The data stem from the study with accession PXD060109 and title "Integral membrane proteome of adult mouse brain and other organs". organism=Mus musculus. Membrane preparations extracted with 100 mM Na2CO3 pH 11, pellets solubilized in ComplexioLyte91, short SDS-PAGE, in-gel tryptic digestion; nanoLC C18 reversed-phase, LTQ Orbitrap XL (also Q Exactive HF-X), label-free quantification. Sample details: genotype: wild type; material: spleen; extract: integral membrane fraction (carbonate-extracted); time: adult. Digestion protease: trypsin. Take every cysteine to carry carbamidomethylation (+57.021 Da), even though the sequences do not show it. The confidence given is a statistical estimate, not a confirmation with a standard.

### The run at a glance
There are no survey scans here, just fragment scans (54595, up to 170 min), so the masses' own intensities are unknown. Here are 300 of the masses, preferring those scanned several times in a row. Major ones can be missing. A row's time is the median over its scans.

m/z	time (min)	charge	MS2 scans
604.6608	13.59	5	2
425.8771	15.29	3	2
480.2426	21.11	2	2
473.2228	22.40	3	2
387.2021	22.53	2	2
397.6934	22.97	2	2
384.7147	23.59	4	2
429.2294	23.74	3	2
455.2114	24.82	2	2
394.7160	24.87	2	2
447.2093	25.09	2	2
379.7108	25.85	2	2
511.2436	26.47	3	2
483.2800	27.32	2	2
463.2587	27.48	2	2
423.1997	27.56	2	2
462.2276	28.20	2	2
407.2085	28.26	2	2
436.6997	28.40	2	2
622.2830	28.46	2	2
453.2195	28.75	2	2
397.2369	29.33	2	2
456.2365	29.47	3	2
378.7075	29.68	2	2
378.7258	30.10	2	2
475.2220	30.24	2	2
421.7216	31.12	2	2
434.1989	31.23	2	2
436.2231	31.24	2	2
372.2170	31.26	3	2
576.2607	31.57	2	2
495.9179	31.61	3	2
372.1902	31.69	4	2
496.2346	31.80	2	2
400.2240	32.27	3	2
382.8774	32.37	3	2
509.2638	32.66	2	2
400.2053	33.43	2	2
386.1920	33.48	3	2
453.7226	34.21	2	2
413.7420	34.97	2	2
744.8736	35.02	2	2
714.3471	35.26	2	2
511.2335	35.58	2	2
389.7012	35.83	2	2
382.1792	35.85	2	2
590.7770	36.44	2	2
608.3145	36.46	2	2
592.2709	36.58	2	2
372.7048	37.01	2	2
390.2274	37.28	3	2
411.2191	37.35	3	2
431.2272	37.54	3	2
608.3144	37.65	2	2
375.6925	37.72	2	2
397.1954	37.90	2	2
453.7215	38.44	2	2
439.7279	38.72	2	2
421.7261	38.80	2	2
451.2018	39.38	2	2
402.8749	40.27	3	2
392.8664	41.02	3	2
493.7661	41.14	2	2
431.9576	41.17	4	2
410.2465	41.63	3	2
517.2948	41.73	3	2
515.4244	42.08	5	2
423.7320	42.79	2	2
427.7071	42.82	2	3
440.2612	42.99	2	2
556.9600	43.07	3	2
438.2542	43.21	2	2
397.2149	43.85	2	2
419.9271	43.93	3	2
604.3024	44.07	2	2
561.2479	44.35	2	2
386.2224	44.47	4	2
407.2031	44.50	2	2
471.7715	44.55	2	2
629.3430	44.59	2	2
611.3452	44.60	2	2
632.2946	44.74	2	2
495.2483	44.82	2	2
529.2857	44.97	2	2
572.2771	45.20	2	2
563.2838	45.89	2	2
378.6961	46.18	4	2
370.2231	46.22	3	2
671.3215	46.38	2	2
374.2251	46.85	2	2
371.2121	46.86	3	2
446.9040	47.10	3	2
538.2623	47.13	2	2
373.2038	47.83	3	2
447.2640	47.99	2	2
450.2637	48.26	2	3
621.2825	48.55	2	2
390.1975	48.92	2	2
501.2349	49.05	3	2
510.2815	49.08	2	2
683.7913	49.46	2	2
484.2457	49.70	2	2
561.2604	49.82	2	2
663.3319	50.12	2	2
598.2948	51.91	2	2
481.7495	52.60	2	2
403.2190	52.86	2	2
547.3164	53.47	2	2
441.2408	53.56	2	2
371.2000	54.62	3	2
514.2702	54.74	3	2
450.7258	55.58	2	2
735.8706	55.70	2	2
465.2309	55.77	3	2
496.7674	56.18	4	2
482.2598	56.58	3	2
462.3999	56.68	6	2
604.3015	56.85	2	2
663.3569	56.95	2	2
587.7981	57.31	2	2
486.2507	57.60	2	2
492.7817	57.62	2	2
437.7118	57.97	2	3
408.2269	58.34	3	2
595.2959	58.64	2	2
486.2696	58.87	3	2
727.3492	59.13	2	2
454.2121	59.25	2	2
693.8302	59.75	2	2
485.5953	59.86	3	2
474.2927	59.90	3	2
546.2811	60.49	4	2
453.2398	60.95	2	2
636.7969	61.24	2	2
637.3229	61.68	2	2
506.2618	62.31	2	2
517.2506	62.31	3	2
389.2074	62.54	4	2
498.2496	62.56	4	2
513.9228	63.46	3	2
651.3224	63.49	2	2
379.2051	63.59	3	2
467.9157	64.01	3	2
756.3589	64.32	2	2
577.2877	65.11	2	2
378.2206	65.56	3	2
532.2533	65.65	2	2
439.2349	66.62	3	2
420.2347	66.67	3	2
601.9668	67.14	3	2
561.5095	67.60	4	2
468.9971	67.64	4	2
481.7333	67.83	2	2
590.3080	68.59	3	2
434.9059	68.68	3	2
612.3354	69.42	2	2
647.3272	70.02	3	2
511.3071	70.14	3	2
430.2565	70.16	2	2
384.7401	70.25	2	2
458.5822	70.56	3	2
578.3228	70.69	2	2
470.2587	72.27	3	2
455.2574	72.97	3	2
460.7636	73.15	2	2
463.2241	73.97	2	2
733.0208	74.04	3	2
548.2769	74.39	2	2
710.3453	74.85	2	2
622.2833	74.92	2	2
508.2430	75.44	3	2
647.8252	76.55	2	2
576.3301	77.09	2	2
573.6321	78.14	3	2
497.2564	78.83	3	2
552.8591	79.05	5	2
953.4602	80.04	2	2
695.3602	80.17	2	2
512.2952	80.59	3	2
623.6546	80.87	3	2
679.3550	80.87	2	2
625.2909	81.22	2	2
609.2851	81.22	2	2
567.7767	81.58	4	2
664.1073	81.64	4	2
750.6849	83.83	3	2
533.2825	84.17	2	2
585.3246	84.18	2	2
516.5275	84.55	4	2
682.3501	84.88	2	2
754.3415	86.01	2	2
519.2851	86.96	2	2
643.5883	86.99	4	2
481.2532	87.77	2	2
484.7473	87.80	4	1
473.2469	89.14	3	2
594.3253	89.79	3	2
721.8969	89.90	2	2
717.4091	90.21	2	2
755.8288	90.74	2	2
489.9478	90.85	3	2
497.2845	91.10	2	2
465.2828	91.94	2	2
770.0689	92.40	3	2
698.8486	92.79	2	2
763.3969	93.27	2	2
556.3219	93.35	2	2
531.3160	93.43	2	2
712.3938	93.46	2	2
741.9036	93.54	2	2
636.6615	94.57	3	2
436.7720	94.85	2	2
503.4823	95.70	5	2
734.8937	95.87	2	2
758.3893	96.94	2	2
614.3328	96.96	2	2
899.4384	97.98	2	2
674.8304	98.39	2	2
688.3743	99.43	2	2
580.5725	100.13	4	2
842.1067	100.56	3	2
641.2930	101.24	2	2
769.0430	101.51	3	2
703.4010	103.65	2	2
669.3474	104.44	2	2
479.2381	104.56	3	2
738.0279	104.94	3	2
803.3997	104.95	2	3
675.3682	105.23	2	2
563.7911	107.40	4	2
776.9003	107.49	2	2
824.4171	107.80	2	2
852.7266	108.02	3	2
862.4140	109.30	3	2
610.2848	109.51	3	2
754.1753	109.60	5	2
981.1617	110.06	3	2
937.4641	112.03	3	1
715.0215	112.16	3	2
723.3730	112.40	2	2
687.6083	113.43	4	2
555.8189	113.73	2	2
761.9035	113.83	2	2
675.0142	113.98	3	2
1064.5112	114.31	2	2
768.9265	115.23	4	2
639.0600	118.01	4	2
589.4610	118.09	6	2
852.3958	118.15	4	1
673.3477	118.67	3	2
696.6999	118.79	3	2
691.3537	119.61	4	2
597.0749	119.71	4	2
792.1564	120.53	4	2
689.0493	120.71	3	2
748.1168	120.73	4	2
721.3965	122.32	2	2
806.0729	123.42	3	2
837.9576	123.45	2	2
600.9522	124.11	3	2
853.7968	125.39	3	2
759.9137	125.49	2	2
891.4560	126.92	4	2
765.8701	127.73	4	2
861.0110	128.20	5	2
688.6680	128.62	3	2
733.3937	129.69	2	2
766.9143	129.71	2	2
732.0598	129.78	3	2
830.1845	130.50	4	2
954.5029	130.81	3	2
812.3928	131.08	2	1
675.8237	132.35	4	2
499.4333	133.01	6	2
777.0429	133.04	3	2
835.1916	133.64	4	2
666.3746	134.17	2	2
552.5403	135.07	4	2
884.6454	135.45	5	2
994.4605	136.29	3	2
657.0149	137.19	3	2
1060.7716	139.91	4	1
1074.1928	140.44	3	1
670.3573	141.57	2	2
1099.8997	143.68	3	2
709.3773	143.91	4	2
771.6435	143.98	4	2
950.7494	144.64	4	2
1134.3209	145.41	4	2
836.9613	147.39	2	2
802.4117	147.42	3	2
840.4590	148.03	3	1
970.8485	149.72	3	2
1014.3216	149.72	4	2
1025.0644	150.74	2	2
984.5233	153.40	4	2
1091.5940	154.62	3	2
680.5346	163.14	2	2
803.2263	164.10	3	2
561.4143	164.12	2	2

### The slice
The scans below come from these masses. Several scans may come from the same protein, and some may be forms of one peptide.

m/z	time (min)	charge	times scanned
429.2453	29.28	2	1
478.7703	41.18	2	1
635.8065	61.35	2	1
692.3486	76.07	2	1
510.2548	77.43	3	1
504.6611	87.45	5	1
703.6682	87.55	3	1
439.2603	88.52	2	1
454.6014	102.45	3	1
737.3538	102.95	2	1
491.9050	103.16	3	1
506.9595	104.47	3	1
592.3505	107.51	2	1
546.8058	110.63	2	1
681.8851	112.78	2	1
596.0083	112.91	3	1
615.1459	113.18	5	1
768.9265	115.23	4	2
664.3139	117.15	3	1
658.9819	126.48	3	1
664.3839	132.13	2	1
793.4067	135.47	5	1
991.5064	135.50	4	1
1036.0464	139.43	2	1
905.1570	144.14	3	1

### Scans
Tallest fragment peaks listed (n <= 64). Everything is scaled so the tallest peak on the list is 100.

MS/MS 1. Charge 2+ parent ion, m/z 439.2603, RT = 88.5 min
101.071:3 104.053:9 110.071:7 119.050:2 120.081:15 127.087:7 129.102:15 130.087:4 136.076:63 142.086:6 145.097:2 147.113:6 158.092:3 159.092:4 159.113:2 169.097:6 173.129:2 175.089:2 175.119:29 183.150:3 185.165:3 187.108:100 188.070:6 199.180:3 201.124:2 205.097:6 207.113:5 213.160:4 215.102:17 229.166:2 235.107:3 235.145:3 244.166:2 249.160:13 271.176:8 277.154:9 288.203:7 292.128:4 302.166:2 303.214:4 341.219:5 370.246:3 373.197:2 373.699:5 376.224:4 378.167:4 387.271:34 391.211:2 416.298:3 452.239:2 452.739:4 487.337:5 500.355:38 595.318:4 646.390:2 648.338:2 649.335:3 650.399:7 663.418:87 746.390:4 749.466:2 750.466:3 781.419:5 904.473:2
Peak annotations: 136.08 imm Y, 158.09 y1-NH3+, 175.12 y1+, 185.17 int(LV-CO), 187.11 a2+, 213.16 int(LV), 215.10 b2+, 249.16 int(YL-CO), 271.18 y2-NH3+, 277.15 int(YL), 288.20 y2+, 370.25 y3-NH3+, 376.22 int(VYL), 378.17 b3+, 387.27 y3+, 500.36 y4+, 646.39 y5-NH3+, 663.42 y5+
ID: DVYLVIR
Conf.: 0.99
Source protein: Antigen peptide transporter 2 (Tap2, P36371) (or a close relative)

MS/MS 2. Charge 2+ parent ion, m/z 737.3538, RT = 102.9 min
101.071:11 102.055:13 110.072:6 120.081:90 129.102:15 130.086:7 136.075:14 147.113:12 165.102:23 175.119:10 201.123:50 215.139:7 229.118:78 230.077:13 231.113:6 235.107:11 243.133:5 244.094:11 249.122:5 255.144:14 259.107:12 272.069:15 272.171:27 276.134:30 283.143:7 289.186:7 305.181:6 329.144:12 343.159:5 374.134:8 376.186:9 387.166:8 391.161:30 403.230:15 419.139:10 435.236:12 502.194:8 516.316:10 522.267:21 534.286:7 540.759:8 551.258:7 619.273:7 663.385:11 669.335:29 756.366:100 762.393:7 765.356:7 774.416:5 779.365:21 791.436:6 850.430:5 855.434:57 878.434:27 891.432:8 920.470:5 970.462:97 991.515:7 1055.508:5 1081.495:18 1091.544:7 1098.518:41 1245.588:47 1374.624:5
Peak annotations: 101.07 imm Q, 102.06 imm E, 120.08 imm F, 136.08 imm Y, 175.12 y1+, 201.12 a2+, 229.12 b2+, 235.11 int(SF), 244.09 int(QD), 255.14 y2-NH3+, 272.17 y2+, 276.13 int(FQ), 343.16 int(QDV), 376.19 b3+, 391.16 int(FQD), 435.24 y3+, 522.27 y4+, 540.76 y9-H2O++, 619.27 b5+, 669.34 y5+, 756.37 y6+, 855.43 y7+, 970.46 y8+, 1081.50 y9-NH3+, 1098.52 y9+, 1245.59 y10+, 1374.62 y11+
ID: VEFQDVSFSYPR
Conf.: 0.99
Source protein: Antigen peptide transporter 2 (Tap2, P36371)
Probable second peptide in the scan: LGEHNIDVLEGNEQFINAAK/3 at m/z 737.71, with 147.11 y1+, 289.19 y3+, 403.23 y4+, 516.32 y5+, 551.26 b5+, 663.39 y6+, 779.37 b7+, 791.44 y7+, 878.43 b8+, 991.52 b9+, 1091.54 y10+

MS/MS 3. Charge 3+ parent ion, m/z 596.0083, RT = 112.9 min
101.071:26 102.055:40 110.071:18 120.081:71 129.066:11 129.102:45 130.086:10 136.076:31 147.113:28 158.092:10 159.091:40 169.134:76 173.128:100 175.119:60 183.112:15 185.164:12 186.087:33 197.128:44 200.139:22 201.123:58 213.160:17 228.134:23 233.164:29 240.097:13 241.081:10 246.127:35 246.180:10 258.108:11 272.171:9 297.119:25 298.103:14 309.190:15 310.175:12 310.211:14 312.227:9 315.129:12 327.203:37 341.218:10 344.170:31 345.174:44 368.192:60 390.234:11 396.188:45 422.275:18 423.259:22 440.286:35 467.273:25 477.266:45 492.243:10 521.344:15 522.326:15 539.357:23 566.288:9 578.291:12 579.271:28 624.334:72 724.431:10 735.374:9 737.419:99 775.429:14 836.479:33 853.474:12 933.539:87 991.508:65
Peak annotations: 101.07 a1+, 102.06 imm E, 120.08 imm F, 129.10 y1-H2O+, 130.09 y1-NH3+, 147.11 y1+, 158.09 int(GQ-CO), 169.13 int(PV-CO), 185.16 int(VL-CO), 186.09 int(GQ), 197.13 int(PV), 200.14 a2+, 213.16 int(VL), 228.13 b2+, 240.10 int(QE-H2O), 246.18 y2+, 258.11 int(QE), 297.12 int(GQE-H2O), 309.19 b3-H2O+, 310.18 b3-NH3+, 310.21 int(PVL), 312.23 int(VVL), 315.13 int(GQE), 327.20 b3+, 390.23 y4+, 422.28 b4-H2O+, 423.26 b4-NH3+, 440.29 b4+, 467.27 y9++, 477.27 y5+, 521.34 b5-H2O+, 522.33 b5-NH3+, 539.36 b5+, 624.33 y6+, 724.43 b7+, 737.42 y7+, 836.48 y8+, 853.47 b8+, 933.54 y9+
ID: QVVLVGQEPVLFSGSVK
Conf.: 0.99
Source protein: Antigen peptide transporter 2 (Tap2, P36371)

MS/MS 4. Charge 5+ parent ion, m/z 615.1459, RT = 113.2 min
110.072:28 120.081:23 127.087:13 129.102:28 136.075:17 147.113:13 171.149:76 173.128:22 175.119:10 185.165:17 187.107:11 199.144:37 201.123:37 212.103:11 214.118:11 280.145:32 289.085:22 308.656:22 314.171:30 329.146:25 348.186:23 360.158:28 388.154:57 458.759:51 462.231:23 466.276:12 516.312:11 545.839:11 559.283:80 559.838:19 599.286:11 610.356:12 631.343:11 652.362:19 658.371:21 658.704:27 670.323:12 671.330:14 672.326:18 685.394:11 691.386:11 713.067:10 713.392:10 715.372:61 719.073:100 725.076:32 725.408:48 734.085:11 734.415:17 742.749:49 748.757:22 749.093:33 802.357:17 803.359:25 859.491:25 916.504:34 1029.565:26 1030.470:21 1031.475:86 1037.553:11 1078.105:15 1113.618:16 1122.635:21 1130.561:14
Peak annotations: 110.07 imm H, 120.08 imm F, 129.10 y1-H2O+, 147.11 y1+, 187.11 y2-NH3+, 280.15 y6++, 308.66 y7++, 348.19 y4+, 462.23 y5+, 466.28 b8-NH3++, 559.28 y6+, 559.84 b10++, 599.29 y7-NH3+, 610.36 b11++, 658.37 b18+++, 658.70 b18+++ isotope, 691.39 b19+++, 715.37 y8+, 725.08 b20+++, 725.41 b13-H2O++, 734.42 b13++, 748.76 b21+++, 749.09 b21+++ isotope, 859.49 b15++, 1078.11 b20-H2O++, 1113.62 b21-H2O++, 1122.64 b21++
ID: RPEKPVLQGLTFTLHPGTVTALVGPNGSGK
Conf.: 0.90
Source protein: Antigen peptide transporter 2 (Tap2, P36371)

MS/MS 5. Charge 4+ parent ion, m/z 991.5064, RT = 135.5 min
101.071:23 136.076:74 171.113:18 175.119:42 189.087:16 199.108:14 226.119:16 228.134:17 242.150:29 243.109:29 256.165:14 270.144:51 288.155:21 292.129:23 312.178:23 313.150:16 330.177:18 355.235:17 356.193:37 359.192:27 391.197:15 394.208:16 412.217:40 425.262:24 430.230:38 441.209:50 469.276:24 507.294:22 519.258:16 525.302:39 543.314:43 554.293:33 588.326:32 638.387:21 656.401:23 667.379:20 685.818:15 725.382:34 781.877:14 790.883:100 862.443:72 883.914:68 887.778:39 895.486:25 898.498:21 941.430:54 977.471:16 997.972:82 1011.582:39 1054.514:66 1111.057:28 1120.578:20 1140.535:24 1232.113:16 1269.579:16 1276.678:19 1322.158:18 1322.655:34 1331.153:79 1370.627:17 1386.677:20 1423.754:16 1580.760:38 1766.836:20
Peak annotations: 101.07 imm Q, 136.08 imm Y, 171.11 int(VA), 175.12 y1+, 189.09 b2+, 199.11 int(PT), 226.12 int(QP), 228.13 int(NL), 242.15 int(LQ), 243.11 int(QN), 256.17 int(AAL), 270.14 b3-H2O+, 288.16 b3+, 292.13 int(YQ), 312.18 y2+, 313.15 int(PTGG), 355.24 int(LLQ), 356.19 int(LQN), 359.19 b4+, 391.20 int(NLY), 412.22 b5-H2O+, 425.26 y3+, 430.23 b5+, 441.21 int(PTGGQ), 469.28 int(LLQN), 519.26 int(QNLY), 525.30 b6-H2O+, 543.31 b6+, 554.29 int(PTGGQL), 588.33 y4+, 638.39 b7-H2O+, 656.40 b7+, 685.82 y10++, 725.38 y5+, 781.88 y12-H2O++, 790.88 y12++, 862.44 y6+, 883.91 y14++, 887.78 y23+++, 898.50 b9+, 941.43 y15++, 977.47 y7+, 997.97 y16++, 1011.58 b10+, 1054.51 y17++, 1111.06 y18++, 1140.54 y8+, 1232.11 y21++, 1269.58 y9+, 1322.16 y23-H2O++, 1322.66 y23-NH3++, 1331.15 y23++, 1370.63 y10+, 1386.68 y24-NH3++, 1580.76 y12+, 1766.84 y14+
ID: STVAALLQNLYQPTGGQLLLDGEPLTEYDHHYLHR
Conf.: 0.99
Source protein: Antigen peptide transporter 2 (Tap2, P36371)

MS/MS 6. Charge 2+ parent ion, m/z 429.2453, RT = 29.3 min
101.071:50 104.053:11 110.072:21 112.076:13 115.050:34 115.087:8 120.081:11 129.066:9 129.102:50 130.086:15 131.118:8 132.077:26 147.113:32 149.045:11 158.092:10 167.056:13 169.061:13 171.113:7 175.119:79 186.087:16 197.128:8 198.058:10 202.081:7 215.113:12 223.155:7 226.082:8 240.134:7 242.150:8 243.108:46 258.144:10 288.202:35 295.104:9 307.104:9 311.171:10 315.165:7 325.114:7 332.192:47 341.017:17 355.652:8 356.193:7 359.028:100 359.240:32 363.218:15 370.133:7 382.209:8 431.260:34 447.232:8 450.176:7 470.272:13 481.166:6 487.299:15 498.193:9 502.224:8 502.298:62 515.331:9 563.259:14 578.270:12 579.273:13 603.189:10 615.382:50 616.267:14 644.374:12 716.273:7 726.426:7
Peak annotations: 101.07 imm Q, 115.05 b2+, 129.10 y1-H2O+, 130.09 y1-NH3+, 147.11 y1+, 215.11 a3+, 226.08 b3-NH3+, 243.11 b3+, 258.14 y2-NH3+, 315.17 y3-NH3+, 332.19 y3+, 356.19 b4+, 431.26 y4+, 502.30 y5+, 615.38 y6+
ID: GGQLAVGQK
Conf.: 0.99
Source protein: Antigen peptide transporter 2 (Tap2, P36371)

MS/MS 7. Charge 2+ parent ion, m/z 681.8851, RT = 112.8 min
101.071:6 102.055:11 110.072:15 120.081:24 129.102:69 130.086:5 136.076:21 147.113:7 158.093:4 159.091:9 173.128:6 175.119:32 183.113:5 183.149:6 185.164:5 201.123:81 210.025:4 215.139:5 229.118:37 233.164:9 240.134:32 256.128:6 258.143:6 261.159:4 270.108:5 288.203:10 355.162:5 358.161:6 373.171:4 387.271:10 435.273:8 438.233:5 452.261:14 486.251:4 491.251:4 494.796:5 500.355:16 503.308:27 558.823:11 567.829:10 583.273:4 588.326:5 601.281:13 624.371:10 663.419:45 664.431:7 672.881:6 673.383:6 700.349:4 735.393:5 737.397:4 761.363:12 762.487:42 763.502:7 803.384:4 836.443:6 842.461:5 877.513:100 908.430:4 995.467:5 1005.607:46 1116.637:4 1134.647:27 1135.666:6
Relative to scan 1, this peptide measures about 485.25 Da heavier. Shared peaks include that scan's y1+, y2+, y3+, y4+ and y5+. Moved by the same mass: that scan's b2+ to 700.35 (b6+ here).
Peak annotations: 102.06 imm E, 136.08 imm Y, 158.09 y1-NH3+, 175.12 y1+, 201.12 a2+, 229.12 b2+, 240.13 int(EK-H2O), 258.14 int(EK), 288.20 y2+, 355.16 int(EKD-H2O), 358.16 b3+, 373.17 int(EKD), 387.27 y3+, 486.25 b4+, 491.25 int(DVYL), 494.80 y8-NH3++, 500.36 y4+, 503.31 y8++, 558.82 y9-H2O++, 567.83 y9++, 583.27 b5-H2O+, 601.28 b5+, 624.37 y10++, 663.42 y5+, 672.88 precursor-H2O++, 673.38 precursor-H2O++ isotope, 700.35 b6+, 762.49 y6+, 877.51 y7+, 1005.61 y8+, 1116.64 y9-H2O+, 1134.65 y9+
ID: DLEKDVYLVIR
Conf.: 0.99
Source protein: Antigen peptide transporter 2 (Tap2, P36371)

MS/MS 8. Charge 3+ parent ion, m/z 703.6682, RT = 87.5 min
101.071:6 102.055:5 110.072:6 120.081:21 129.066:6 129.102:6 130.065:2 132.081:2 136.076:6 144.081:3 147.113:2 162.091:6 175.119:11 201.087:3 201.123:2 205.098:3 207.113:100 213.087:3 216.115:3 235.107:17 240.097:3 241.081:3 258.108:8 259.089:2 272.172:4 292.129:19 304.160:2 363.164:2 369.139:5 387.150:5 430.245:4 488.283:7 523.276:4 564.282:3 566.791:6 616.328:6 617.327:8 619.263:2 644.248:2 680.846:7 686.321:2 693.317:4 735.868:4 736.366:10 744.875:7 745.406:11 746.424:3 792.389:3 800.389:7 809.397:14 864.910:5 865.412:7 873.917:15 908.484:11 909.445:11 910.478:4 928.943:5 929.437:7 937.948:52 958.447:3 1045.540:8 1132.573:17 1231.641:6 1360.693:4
Peak annotations: 101.07 imm Q, 102.06 imm E, 110.07 imm H, 120.08 imm F, 129.07 int(GA), 136.08 imm Y, 175.12 y1+, 201.09 int(AE), 205.10 int(FG), 207.11 a2+, 235.11 b2+, 240.10 int(EQ-H2O), 258.11 int(EQ), 292.13 b3+, 304.16 y2+, 363.16 b4+, 369.14 int(EEQ-H2O), 387.15 int(EEQ), 488.28 y4+, 523.28 y8++, 566.79 y9++, 616.33 y10++, 617.33 y5+, 680.85 y11++, 735.87 y12-H2O++, 736.37 y12-NH3++, 744.88 y12++, 800.39 y13-H2O++, 809.40 y13++, 864.91 y14-H2O++, 865.41 y14-NH3++, 873.92 y14++, 908.48 y7+, 928.94 y16-H2O++, 929.44 y16-NH3++, 937.95 y16++, 1045.54 y8+, 1132.57 y9+, 1231.64 y10+, 1360.69 y11+
ID: SFGAEEQEVSHYKEALER
Conf.: 0.99
Source protein: Antigen peptide transporter 2 (Tap2, P36371)

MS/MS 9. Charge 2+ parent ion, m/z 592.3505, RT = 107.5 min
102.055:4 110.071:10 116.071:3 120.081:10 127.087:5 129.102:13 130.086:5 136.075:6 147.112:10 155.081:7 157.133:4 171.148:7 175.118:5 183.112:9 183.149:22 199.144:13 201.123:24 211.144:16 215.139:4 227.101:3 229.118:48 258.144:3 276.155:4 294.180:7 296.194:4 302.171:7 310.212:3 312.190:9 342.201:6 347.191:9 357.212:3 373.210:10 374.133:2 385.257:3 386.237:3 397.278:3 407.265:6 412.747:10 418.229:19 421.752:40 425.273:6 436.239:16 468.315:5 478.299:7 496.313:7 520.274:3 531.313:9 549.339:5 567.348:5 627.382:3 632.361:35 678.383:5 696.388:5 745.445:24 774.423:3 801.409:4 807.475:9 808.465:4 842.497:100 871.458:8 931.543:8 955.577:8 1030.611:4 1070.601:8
Peak annotations: 102.06 imm E, 129.10 y1-H2O+, 130.09 y1-NH3+, 147.11 y1+, 183.15 int(LP-CO), 201.12 a2+, 211.14 int(LP), 215.14 int(LT), 229.12 b2+, 258.14 y2-H2O+, 276.16 y2+, 294.18 int(PLT-H2O), 312.19 int(PLT), 342.20 b3+, 347.19 y3+, 357.21 int(TIAA), 412.75 y8-H2O++, 418.23 y4+, 421.75 y8++, 425.27 int(LPLT), 478.30 y9++, 496.31 int(PLTIA), 531.31 y5+, 567.35 int(PLTIAA), 632.36 y6+, 745.45 y7+, 842.50 y8+, 955.58 y9+, 1070.60 y10+
ID: LDLPLTIAAEK
Conf.: 0.99
Source protein: Antigen peptide transporter 2 (Tap2, P36371)

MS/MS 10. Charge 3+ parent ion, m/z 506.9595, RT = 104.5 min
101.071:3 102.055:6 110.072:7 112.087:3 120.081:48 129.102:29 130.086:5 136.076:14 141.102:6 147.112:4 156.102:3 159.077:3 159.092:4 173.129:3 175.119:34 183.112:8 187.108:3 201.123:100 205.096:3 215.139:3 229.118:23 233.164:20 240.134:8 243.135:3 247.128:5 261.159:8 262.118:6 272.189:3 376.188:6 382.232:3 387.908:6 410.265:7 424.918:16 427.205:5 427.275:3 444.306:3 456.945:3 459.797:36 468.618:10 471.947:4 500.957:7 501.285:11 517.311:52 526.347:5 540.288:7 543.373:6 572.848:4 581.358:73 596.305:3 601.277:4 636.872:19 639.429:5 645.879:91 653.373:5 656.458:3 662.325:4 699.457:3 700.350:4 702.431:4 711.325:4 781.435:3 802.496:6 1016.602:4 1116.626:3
Relative to scan 7, the neutral mass is about 156.10 Da heavier. Shared peaks include scan 7's b2+, b5+, b6+ and y1+. Shifted by that mass, divided by the ion's charge: that scan's y2+ to 444.31 (y3+ here), y3+ to 543.37 (y4+ here), y4+ to 656.46 (y5+ here), y8++ to 581.36 (y9++ here), y9++ to 645.88 (y10++ here).
Peak annotations: 102.06 imm E, 112.09 imm R-NH3, 136.08 imm Y, 175.12 y1+, 201.12 a2+, 215.14 int(LE-CO), 229.12 b2+, 243.14 int(LE), 272.19 y4++, 387.91 y9+++, 410.27 y6++, 427.28 y3-NH3+, 444.31 y3+, 459.80 y7++, 468.62 y11+++, 500.96 precursor-H2O+++, 501.29 precursor-NH3+++, 517.31 y8++, 526.35 y4-NH3+, 543.37 y4+, 572.85 y9-NH3++, 581.36 y9++, 601.28 b5+, 636.87 y10-H2O++, 639.43 y5-NH3+, 645.88 y10++, 656.46 y5+, 700.35 b6+, 802.50 y6-NH3+
ID: DLEKDVYLVIRR
Conf.: 0.99
Source protein: Antigen peptide transporter 2 (Tap2, P36371)

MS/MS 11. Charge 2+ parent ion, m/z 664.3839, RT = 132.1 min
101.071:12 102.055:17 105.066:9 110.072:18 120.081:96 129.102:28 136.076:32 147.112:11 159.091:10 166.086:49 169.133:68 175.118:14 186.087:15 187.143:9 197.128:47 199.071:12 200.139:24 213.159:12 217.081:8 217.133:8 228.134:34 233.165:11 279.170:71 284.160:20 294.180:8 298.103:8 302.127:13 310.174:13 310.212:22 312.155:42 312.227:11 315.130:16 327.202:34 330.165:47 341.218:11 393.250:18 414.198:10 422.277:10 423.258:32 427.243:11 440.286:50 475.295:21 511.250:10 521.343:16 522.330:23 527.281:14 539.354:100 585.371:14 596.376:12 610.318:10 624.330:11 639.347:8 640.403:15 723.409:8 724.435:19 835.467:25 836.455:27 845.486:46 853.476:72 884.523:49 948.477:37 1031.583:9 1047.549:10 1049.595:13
Against scan 3, this peptide measures about 458.25 Da lighter. The peaks in common include that scan's b2+, b3+, b4+, b5+, b7+ and b8+. Moved by the same mass: that scan's y6+ to 166.09 (y1+ here), y7+ to 279.17 (y2+ here), y9+ to 475.30 (y4+ here).
Peak annotations: 101.07 a1+, 102.06 imm E, 120.08 imm F, 166.09 y1+, 169.13 int(PV-CO), 186.09 int(GQ), 197.13 int(PV), 200.14 a2+, 213.16 int(VL), 228.13 b2+, 279.17 y2+, 310.17 b3-NH3+, 310.21 int(PVL), 312.23 int(VVL), 315.13 int(GQE), 327.20 b3+, 414.20 int(VGQE), 422.28 b4-H2O+, 423.26 b4-NH3+, 440.29 b4+, 475.30 y4+, 521.34 b5-H2O+, 522.33 b5-NH3+, 539.35 b5+, 596.38 b6+, 724.44 b7+, 835.47 b8-H2O+, 836.46 b8-NH3+, 853.48 b8+, 1031.58 b10-H2O+, 1049.60 b10+
ID: QVVLVGQEPVLF
Conf.: 0.99
Source protein: Antigen peptide transporter 2 (Tap2, P36371)

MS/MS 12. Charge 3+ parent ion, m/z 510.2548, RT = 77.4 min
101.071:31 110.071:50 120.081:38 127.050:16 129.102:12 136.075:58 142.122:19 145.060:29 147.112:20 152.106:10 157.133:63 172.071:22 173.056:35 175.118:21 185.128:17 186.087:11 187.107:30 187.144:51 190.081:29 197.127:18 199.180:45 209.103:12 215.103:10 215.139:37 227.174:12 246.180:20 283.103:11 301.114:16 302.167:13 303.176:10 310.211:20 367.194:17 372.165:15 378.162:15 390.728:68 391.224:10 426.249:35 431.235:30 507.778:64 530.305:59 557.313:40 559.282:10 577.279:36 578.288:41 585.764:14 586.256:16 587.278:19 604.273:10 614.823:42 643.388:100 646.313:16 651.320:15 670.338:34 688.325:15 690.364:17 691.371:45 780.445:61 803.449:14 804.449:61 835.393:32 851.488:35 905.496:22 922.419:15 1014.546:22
Peak annotations: 101.07 imm Q, 110.07 imm H, 136.08 imm Y, 145.06 a2+, 173.06 b2+, 175.12 y1+, 186.09 int(GQ), 187.11 int(DV-CO), 209.10 int(AH), 215.10 int(DV), 283.10 b3-H2O+, 301.11 b3+, 303.18 y2+, 372.17 int(YAH), 378.16 int(DVY), 390.73 y6++, 426.25 y7++, 431.24 y3+, 507.78 y8++, 530.31 y4+, 557.31 y9++, 614.82 y10++, 643.39 y5+, 670.34 y11-NH3++, 780.45 y6+, 851.49 y7+, 1014.55 y8+
ID: DGQDVYAHLVQQR
Conf.: 0.99
Source protein: Antigen peptide transporter 2 (Tap2, P36371)

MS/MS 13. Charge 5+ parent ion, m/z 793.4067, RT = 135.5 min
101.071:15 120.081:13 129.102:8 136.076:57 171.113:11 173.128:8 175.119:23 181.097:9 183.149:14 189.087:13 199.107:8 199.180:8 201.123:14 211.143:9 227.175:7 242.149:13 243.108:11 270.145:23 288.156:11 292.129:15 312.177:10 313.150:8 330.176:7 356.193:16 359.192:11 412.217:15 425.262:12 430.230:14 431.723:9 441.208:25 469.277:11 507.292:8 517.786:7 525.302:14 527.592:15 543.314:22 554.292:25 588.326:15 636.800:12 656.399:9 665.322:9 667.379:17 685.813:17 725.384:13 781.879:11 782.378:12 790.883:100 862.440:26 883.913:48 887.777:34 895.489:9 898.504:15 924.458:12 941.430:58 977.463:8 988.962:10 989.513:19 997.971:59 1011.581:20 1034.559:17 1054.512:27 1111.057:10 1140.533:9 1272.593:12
Same neutral mass as scan 5, at another charge and at about the same time. The peaks in common include that scan's y10++, y12++, y14++, y15++, y16++, y17++, y18++ and y23+++.
Peak annotations: 101.07 imm Q, 136.08 imm Y, 171.11 int(VA), 173.13 int(TV-CO), 175.12 y1+, 181.10 int(PT-H2O), 183.15 int(PL-CO), 189.09 b2+, 199.11 int(PT), 199.18 int(LL-CO), 201.12 int(TV), 211.14 int(PL), 227.18 int(LL), 242.15 int(LQ), 243.11 int(QN), 270.15 b3-H2O+, 288.16 b3+, 292.13 int(YQ), 312.18 y2+, 313.15 int(PTGG), 356.19 int(LQN), 359.19 b4+, 412.22 b5-H2O+, 425.26 y3+, 430.23 b5+, 431.72 y6++, 441.21 int(PTGGQ), 469.28 int(LLQN), 525.30 b6-H2O+, 527.59 y12+++, 543.31 b6+, 554.29 int(PTGGQL), 588.33 y4+, 656.40 b7+, 685.81 y10++, 725.38 y5+, 781.88 y12-H2O++, 782.38 y12-NH3++, 790.88 y12++, 862.44 y6+, 883.91 y14++, 887.78 y23+++, 898.50 b9+, 941.43 y15++, 977.46 y7+, 988.96 y16-H2O++, 997.97 y16++, 1011.58 b10+, 1054.51 y17++, 1111.06 y18++, 1140.53 y8+
ID: STVAALLQNLYQPTGGQLLLDGEPLTEYDHHYLHR
Conf.: 0.99
Source protein: Antigen peptide transporter 2 (Tap2, P36371)

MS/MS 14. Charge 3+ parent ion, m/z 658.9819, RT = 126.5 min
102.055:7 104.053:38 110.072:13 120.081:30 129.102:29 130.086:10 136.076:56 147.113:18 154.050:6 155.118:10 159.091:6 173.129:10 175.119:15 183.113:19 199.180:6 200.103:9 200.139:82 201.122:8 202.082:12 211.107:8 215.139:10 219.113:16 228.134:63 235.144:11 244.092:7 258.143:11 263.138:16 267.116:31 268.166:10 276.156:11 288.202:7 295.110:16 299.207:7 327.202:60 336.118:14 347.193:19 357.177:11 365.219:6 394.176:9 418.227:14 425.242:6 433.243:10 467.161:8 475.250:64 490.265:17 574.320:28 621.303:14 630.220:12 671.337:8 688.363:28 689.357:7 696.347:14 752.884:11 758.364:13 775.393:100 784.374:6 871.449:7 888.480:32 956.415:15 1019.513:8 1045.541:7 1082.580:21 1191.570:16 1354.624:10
Peak annotations: 102.06 imm E, 104.05 imm M, 129.10 y1-H2O+, 130.09 y1-NH3+, 136.08 imm Y, 147.11 y1+, 173.13 int(LS-CO), 183.11 int(LS-H2O), 200.10 int(GAA), 200.14 a2+, 201.12 int(LS), 202.08 int(SN), 211.11 b2-NH3+, 228.13 b2+, 235.14 int(VY-CO), 258.14 y2-H2O+, 263.14 int(VY), 267.12 int(YM-CO), 276.16 y2+, 295.11 int(YM), 299.21 a3+, 327.20 b3+, 336.12 int(YGD), 347.19 y3+, 394.18 int(VYM), 418.23 y4+, 467.16 int(MYGD), 475.25 y5+, 490.27 b4+, 574.32 y6+, 621.30 b5+, 671.34 y7-NH3+, 688.36 y7+, 758.36 y8-NH3+, 775.39 y8+, 784.37 b6+, 871.45 y9-NH3+, 888.48 y9+, 956.42 b8+, 1019.51 y10+, 1191.57 y12+, 1354.62 y13+
ID: NLVYMYGDMLSNVGAAEK
Conf.: 0.99
Source protein: Antigen peptide transporter 2 (Tap2, P36371)

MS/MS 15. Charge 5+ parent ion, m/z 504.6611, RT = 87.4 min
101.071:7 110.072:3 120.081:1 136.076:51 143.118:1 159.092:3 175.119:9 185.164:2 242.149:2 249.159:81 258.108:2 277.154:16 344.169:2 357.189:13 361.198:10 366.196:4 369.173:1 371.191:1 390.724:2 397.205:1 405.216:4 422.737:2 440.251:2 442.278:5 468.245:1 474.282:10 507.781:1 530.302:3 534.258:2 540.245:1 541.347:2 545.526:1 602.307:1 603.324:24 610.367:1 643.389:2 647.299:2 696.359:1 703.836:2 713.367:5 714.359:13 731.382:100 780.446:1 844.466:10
Compared with scan 12, the neutral mass is about 990.53 Da heavier. The peaks in common include that scan's y1+, y4+, y5+, y6+, y6++ and y8++.
Peak annotations: 101.07 imm Q, 110.07 imm H, 136.08 imm Y, 175.12 y1+, 185.16 a2+, 390.72 y6++, 507.78 y8++, 530.30 y4+, 643.39 y5+, 703.84 b12++, 780.45 y6+
ID: LVEHDQLRDGQDVYAHLVQQR
Conf.: 0.90
Source protein: Antigen peptide transporter 2 (Tap2, P36371)
Probable second peptide in the scan: YIQELWR/2 at m/z 504.27, with 277.15 b2+, 361.20 y2+, 405.22 b3+, 474.28 y3+, 534.26 b4+, 603.32 y4+, 731.38 y5+, 844.47 y6+

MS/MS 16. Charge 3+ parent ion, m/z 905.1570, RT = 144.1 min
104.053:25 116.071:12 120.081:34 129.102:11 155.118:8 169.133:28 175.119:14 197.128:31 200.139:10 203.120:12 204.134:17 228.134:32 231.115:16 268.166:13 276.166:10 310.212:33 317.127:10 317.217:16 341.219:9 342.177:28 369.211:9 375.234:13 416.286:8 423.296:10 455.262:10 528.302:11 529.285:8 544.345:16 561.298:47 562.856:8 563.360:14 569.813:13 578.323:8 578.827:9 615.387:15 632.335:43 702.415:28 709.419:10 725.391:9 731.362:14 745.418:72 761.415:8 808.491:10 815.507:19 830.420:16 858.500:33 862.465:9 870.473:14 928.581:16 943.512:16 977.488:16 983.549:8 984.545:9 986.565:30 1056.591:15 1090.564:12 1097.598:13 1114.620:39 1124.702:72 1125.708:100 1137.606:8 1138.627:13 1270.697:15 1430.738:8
Peak annotations: 104.05 imm M, 175.12 y1+, 203.12 a2+, 231.12 b2+, 276.17 y2+, 317.13 int(GMQ), 341.22 int(QVL), 375.23 y3+, 561.30 y5+, 632.34 y6+, 731.36 b7+, 745.42 y7+, 830.42 b8+, 858.50 y8+, 943.51 b9+, 983.55 y18-NH3++, 986.57 y9+, 1056.59 b10+, 1097.60 y10-NH3+, 1114.62 y10+, 1270.70 y12+, 1430.74 y13+
ID: VMALGMQVLILNCGVQQILAGEVTR
Conf.: 0.99
Source protein: Antigen peptide transporter 2 (Tap2, P36371)
Probable second peptide in the scan: INNLSSIQIATMSTLPVLISAGAVLGK/3 at m/z 904.52, with 204.13 y2+, 228.13 b2+, 317.22 y3+, 342.18 b3+, 416.29 y4+, 455.26 b4+, 544.35 y6+, 702.42 y8+, 928.58 y10+, 1124.70 y12+

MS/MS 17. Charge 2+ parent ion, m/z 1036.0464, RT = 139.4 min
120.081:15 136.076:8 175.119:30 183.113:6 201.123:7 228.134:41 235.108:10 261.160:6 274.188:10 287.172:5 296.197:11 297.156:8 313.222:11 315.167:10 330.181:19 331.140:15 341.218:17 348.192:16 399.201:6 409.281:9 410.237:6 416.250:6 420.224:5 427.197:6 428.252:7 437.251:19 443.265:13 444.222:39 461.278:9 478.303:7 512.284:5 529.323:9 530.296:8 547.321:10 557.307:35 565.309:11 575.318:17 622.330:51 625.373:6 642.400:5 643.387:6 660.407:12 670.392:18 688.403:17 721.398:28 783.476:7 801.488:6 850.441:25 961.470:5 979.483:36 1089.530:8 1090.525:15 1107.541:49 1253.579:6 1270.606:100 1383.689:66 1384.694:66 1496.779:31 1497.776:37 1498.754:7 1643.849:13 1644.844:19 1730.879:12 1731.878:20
Peak annotations: 120.08 imm F, 136.08 imm Y, 175.12 y1+, 183.11 int(LS-H2O), 201.12 int(LS), 228.13 b3+, 235.11 int(SF), 261.16 int(FL), 274.19 y2+, 313.22 a4+, 330.18 int(LSF-H2O), 341.22 b4+, 348.19 int(LSF), 410.24 b5-H2O+, 420.22 y3-NH3+, 428.25 b5+, 437.25 y3+, 461.28 int(LLSF), 547.32 a6+, 557.31 b6-H2O+, 565.31 y4+, 575.32 b6+, 622.33 y5+, 660.41 a7+, 670.39 b7-H2O+, 688.40 b7+, 721.40 y6+, 783.48 b8-H2O+, 801.49 b8+, 850.44 y7+, 961.47 y8-H2O+, 979.48 y8+, 1089.53 y9-H2O+, 1090.53 y9-NH3+, 1107.54 y9+, 1253.58 y10-NH3+, 1270.61 y10+, 1383.69 y11+, 1384.69 y11+ isotope, 1496.78 y12+, 1497.78 y12+ isotope, 1643.85 y13+, 1644.84 y13+ isotope, 1730.88 y14+, 1731.88 y14+ isotope
ID: GGLLSFLLYQEEVGQYVR
Conf.: 0.99
Source protein: Antigen peptide transporter 2 (Tap2, P36371)

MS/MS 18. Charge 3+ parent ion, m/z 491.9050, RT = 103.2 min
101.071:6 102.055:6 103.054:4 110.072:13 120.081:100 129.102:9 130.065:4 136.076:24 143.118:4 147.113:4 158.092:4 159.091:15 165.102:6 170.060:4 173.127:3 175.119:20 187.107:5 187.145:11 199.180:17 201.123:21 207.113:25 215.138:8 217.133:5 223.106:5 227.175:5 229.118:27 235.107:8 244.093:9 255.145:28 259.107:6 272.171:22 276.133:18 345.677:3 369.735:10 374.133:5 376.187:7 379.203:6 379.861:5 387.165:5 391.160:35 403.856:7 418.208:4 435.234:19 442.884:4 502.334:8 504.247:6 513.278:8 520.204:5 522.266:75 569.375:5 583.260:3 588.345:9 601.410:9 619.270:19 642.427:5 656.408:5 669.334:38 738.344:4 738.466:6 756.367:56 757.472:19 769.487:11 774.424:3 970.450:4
The same neutral mass as scan 2, in a different charge state and at about the same time. Recurring here: scan 2's b3+, b5+, y1+, y2+, y3+, y4+, y5+ and y6+.
Peak annotations: 101.07 imm Q, 102.06 imm E, 120.08 imm F, 136.08 imm Y, 158.09 y1-NH3+, 175.12 y1+, 187.11 int(VS), 201.12 a2+, 207.11 int(SF-CO), 229.12 b2+, 235.11 int(SF), 244.09 int(QD), 255.15 y2-NH3+, 272.17 y2+, 276.13 int(FQ), 376.19 b3+, 391.16 int(FQD), 418.21 y3-NH3+, 435.23 y3+, 504.25 b4+, 520.20 int(EFQD), 522.27 y4+, 619.27 b5+, 669.33 y5+, 756.37 y6+
ID: VEFQDVSFSYPR
Conf.: 0.99
Source protein: Antigen peptide transporter 2 (Tap2, P36371)

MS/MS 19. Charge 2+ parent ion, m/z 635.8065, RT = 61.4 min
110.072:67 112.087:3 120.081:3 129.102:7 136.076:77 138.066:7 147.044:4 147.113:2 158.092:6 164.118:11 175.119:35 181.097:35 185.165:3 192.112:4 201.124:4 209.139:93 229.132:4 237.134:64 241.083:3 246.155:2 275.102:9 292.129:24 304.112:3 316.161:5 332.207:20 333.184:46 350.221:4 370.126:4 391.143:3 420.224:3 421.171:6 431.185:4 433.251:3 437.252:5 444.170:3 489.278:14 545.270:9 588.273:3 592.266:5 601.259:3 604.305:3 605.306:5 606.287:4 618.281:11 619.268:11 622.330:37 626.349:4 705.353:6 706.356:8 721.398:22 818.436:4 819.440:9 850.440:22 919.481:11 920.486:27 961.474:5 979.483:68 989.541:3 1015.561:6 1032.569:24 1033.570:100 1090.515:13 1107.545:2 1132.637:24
Against scan 17, the neutral mass is about 800.48 Da lighter. Recurring here: that scan's y1+, y3+, y5+, y6+, y7+, y8+ and y9+.
Peak annotations: 112.09 imm R-NH3, 136.08 imm Y, 158.09 y1-NH3+, 175.12 y1+, 275.10 b2-NH3+, 292.13 b2+, 420.22 y3-NH3+, 421.17 b3+, 437.25 y3+, 545.27 y9-H2O++, 605.31 y5-NH3+, 622.33 y5+, 721.40 y6+, 850.44 y7+, 961.47 y8-H2O+, 979.48 y8+, 1090.52 y9-NH3+, 1107.55 y9+
ID: YQEEVGQYVR
Conf.: 0.99
Source protein: Antigen peptide transporter 2 (Tap2, P36371)

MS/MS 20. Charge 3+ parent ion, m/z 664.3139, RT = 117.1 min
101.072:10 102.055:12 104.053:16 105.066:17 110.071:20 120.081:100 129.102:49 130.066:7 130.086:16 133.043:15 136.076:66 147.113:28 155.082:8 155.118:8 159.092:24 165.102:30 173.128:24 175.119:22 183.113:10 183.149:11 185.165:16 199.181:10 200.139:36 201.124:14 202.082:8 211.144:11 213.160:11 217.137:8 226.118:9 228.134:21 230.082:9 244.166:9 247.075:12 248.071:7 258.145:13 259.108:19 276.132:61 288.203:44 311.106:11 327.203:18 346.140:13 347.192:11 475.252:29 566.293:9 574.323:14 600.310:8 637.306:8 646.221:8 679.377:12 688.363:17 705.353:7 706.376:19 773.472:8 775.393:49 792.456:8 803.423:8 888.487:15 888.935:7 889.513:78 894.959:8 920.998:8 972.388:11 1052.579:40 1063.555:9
Relative to scan 14, this peptide measures about 16.00 Da heavier. Shared peaks include that scan's b3+, y1+, y3+, y5+, y6+, y7+, y8+ and y9+. Moved by the same mass: scan 14's b5+ to 637.31.
Peak annotations: 102.06 imm E, 104.05 imm M, 129.10 y1-H2O+, 130.07 y2-NH3++, 130.09 y1-NH3+, 136.08 imm Y, 147.11 y1+, 200.14 a2+, 228.13 b2+, 258.15 y2-H2O+, 327.20 b3+, 347.19 y3+, 475.25 y5+, 574.32 y6+, 637.31 b5+, 688.36 y7+, 775.39 y8+, 888.49 y9+
ID: NLVYM[+15.9949]YGDMLSNVGAAEK
Conf.: 0.90
Lower-ranked matches: NLVYMYGDM[+15.9949]LSNVGAAEK, 0.10
Too few site-determining ions to place the modification firmly.
Source protein: Antigen peptide transporter 2 (Tap2, P36371)

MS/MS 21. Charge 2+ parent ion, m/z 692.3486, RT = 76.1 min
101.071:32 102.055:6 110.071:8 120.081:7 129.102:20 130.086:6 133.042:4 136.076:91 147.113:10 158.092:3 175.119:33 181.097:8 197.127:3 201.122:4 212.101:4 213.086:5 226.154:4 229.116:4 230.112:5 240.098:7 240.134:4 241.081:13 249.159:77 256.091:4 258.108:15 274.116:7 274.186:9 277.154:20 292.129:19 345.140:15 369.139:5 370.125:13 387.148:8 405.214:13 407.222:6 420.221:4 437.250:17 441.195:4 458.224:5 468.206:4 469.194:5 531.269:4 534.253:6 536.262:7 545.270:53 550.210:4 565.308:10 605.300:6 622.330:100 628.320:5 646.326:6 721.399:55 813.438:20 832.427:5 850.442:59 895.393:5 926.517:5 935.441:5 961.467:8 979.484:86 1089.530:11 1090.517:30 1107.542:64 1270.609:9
Relative to scan 19, the neutral mass is about 113.08 Da heavier. Recurring here: that scan's y1+, y3+, y5+, y6+, y7+, y8+ and y9+. Moved by the same mass: scan 19's b2+ to 405.21 (b3+ here), b3+ to 534.25 (b4+ here).
Peak annotations: 101.07 imm Q, 102.06 imm E, 136.08 imm Y, 158.09 y1-NH3+, 175.12 y1+, 230.11 int(QE-CO), 240.10 int(QE-H2O), 249.16 a2+, 258.11 int(QE), 274.19 y2+, 277.15 b2+, 292.13 int(YQ), 369.14 int(QEE-H2O), 387.15 int(QEE), 405.21 b3+, 420.22 y3-NH3+, 437.25 y3+, 534.25 b4+, 545.27 y9-H2O++, 565.31 y4+, 605.30 y5-NH3+, 622.33 y5+, 721.40 y6+, 832.43 y7-H2O+, 850.44 y7+, 961.47 y8-H2O+, 979.48 y8+, 1089.53 y9-H2O+, 1090.52 y9-NH3+, 1107.54 y9+, 1270.61 y10+
ID: LYQEEVGQYVR
Conf.: 0.99
Source protein: Antigen peptide transporter 2 (Tap2, P36371)

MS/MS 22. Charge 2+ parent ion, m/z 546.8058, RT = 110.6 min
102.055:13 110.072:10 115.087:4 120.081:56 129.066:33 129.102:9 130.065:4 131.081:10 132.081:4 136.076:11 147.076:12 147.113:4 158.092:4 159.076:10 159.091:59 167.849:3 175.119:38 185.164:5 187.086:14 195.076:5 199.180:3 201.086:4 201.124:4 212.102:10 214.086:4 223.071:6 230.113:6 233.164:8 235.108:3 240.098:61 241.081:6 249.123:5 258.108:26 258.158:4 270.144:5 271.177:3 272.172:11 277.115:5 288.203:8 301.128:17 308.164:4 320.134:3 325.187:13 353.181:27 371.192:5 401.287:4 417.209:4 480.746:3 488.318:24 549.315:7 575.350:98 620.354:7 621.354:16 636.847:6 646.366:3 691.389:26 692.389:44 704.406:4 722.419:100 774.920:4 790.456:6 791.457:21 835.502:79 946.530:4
Peak annotations: 102.06 a1+, 120.08 imm F, 158.09 y1-NH3+, 175.12 y1+, 201.12 int(SL), 230.11 a2+, 235.11 int(FS), 240.10 b2-H2O+, 241.08 b2-NH3+, 258.11 b2+, 271.18 y2-NH3+, 288.20 y2+, 353.18 b3-H2O+, 371.19 b3+, 401.29 y3+, 488.32 y4+, 575.35 y5+, 704.41 y6-H2O+, 722.42 y6+, 835.50 y7+, 946.53 y8-NH3+
ID: EQLFSSLLR
Conf.: 0.99
Source protein: Antigen peptide transporter 2 (Tap2, P36371)
Probable second peptide in the scan: GGWVAALNFR/2 at m/z 545.79, with 301.13 b3+, 549.32 y4+, 620.35 y5+, 691.39 y6+, 790.46 y7+

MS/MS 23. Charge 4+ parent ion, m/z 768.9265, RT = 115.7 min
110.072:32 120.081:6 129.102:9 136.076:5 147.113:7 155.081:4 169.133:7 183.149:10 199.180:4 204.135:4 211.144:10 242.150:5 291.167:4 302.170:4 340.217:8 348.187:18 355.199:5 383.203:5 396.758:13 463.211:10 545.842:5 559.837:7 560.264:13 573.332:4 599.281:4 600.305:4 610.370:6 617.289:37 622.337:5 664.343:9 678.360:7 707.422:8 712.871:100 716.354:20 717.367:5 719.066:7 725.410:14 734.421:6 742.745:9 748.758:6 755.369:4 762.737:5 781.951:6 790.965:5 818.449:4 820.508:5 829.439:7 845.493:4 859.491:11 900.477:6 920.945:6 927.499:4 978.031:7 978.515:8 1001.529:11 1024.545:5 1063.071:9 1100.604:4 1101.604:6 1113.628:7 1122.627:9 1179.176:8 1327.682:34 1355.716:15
Relative to scan 4, the neutral mass is about 0.98 Da heavier. Shared peaks include that scan's b10++, b11++, b13++, b15++, b21++, b21+++, y1+ and y4+. Shifted by that mass: that scan's y5+ to 463.21, y6+ to 560.26, y8+ to 716.35.
Peak annotations: 110.07 imm H, 120.08 imm F, 129.10 y1-H2O+, 147.11 y1+, 155.08 int(PG), 204.14 y2+, 242.15 int(LQ), 291.17 y3+, 302.17 int(TVT), 348.19 y4+, 355.20 int(PEK), 383.20 b3+, 463.21 y5+, 559.84 b10++, 560.26 y6+, 573.33 b15+++, 599.28 y7-H2O+, 610.37 b11++, 617.29 y7+, 678.36 y15++, 707.42 b6+, 716.35 y8+, 725.41 b13-H2O++, 734.42 b13++, 748.76 b21+++, 781.95 b14-H2O++, 790.97 b14++, 820.51 b7+, 829.44 y9+, 859.49 b15++, 900.48 y10+, 927.50 y19++, 978.03 y20++, 1001.53 y11+, 1063.07 y22++, 1100.60 y12+, 1101.60 y12+ isotope, 1113.63 b21-H2O++, 1122.63 b21++, 1179.18 b22++, 1355.72 y15+
ID: RPEKPVLQGLTFTLHPGTVTALVGPN[+0.9840]GSGK
Conf.: 0.98
Source protein: Antigen peptide transporter 2 (Tap2, P36371)

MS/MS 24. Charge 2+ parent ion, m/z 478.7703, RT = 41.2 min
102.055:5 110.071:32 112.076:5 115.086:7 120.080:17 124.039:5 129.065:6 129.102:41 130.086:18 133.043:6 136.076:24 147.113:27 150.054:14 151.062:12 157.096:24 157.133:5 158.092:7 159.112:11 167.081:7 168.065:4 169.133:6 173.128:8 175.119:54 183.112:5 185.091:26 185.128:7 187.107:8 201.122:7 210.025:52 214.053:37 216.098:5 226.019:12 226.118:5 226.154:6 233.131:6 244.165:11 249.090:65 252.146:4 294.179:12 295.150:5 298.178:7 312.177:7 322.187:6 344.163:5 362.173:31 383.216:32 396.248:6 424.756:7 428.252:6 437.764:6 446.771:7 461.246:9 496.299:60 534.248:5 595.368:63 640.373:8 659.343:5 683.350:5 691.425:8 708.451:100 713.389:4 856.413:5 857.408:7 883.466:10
Peak annotations: 110.07 imm H, 157.13 int(IA-CO), 158.09 y1-NH3+, 175.12 y1+, 185.09 b2-CH4SO+, 185.13 int(IA), 249.09 b2+, 295.15 y2-NH3+, 298.18 b3-CH4SO+, 312.18 y2+, 322.19 int(IAH), 344.16 b3-H2O+, 362.17 b3+, 383.22 y3+, 396.25 y7-CH4SO++, 428.25 y7++, 446.77 precursor-CH4SO++, 461.25 b4+, 496.30 y4+, 595.37 y5+, 691.43 y6-NH3+, 708.45 y6+
ID: TM[+15.9949]LVIAHR
Conf.: 0.99
Source protein: Antigen peptide transporter 2 (Tap2, P36371)

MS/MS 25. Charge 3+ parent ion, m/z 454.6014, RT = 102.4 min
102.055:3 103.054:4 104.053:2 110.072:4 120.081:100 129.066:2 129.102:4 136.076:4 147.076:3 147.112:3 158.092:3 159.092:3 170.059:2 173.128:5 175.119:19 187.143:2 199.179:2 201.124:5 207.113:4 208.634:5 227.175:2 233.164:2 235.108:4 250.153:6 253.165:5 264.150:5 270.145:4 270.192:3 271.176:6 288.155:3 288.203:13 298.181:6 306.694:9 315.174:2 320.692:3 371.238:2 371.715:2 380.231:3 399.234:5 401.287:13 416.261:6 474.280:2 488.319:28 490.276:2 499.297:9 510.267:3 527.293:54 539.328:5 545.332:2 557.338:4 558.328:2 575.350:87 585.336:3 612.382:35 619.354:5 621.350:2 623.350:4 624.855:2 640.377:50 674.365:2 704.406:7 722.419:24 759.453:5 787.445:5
Relative to scan 22, the neutral mass is about 269.19 Da heavier. The peaks in common include that scan's y1+, y2+, y3+, y4+, y5+ and y6+. Shifted by that mass: that scan's b2+ to 527.29 (b4+ here), b3+ to 640.38 (b5+ here).
Peak annotations: 102.06 imm E, 120.08 imm F, 158.09 y1-NH3+, 173.13 int(SL-CO), 175.12 y1+, 199.18 int(LL-CO), 201.12 int(SL), 207.11 int(FS-CO), 227.18 int(LL), 235.11 int(FS), 253.17 b2-NH3+, 264.15 b4++, 270.15 int(SSL-H2O), 270.19 b2+, 271.18 y2-NH3+, 288.16 int(SSL), 288.20 y2+, 320.69 b5++, 371.24 a3+, 399.23 b3+, 401.29 y3+, 488.32 y4+, 499.30 a4+, 510.27 b4-NH3+, 527.29 b4+, 557.34 y5-H2O+, 558.33 y5-NH3+, 575.35 y5+, 585.34 b10-H2O++, 612.38 a5+, 623.35 b5-NH3+, 624.86 y10++, 640.38 b5+, 704.41 y6-H2O+, 722.42 y6+, 759.45 a6+, 787.45 b6+
ID: IREQLFSSLLR
Conf.: 0.99
Source protein: Antigen peptide transporter 2 (Tap2, P36371)

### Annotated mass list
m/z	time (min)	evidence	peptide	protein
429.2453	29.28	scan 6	GGQLAVGQK	Tap2
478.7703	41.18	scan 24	TM[+15.9949]LVIAHR	Tap2
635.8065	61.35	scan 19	YQEEVGQYVR	Tap2
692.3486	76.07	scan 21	LYQEEVGQYVR	Tap2
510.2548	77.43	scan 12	DGQDVYAHLVQQR	Tap2
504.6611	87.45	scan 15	LVEHDQLRDGQDVYAHLVQQR	Tap2
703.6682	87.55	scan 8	SFGAEEQEVSHYKEALER	Tap2
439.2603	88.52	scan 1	DVYLVIR	Tap2 (or a close relative)
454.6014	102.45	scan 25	IREQLFSSLLR	Tap2
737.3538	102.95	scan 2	VEFQDVSFSYPR	Tap2
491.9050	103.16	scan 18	VEFQDVSFSYPR	Tap2
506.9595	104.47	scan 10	DLEKDVYLVIRR	Tap2
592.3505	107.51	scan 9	LDLPLTIAAEK	Tap2
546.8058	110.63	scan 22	EQLFSSLLR	Tap2
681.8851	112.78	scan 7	DLEKDVYLVIR	Tap2
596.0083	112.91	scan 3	QVVLVGQEPVLFSGSVK	Tap2
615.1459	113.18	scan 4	RPEKPVLQGLTFTLHPGTVTALVGPNGSGK	Tap2
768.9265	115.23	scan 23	RPEKPVLQGLTFTLHPGTVTALVGPN[+0.9840]GSGK	Tap2
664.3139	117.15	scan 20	NLVYM[+15.9949]YGDMLSNVGAAEK (site uncertain)	Tap2
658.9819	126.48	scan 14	NLVYMYGDMLSNVGAAEK	Tap2
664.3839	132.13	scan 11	QVVLVGQEPVLF	Tap2
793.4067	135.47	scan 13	STVAALLQNLYQPTGGQLLLDGEPLTEYDHHYLHR	Tap2
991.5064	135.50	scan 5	STVAALLQNLYQPTGGQLLLDGEPLTEYDHHYLHR	Tap2
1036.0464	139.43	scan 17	GGLLSFLLYQEEVGQYVR	Tap2
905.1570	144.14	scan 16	VMALGMQVLILNCGVQQILAGEVTR	Tap2

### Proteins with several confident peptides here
- Scans 1, 2, 3, 4, 5, 6, 7, 8, 9, 10, 11, 12, 13, 14, 15, 16, 17, 18, 19, 20, 21, 22, 23, 24 and 25: 21 peptides of Antigen peptide transporter 2 (Tap2, P36371). These scans cover residues 224-234, 297-307, 343-360, 369-441, 467-560, 603-611, 654-661 and 679-699 of its 702 residues. 1 of the peptides could also come from a close relative.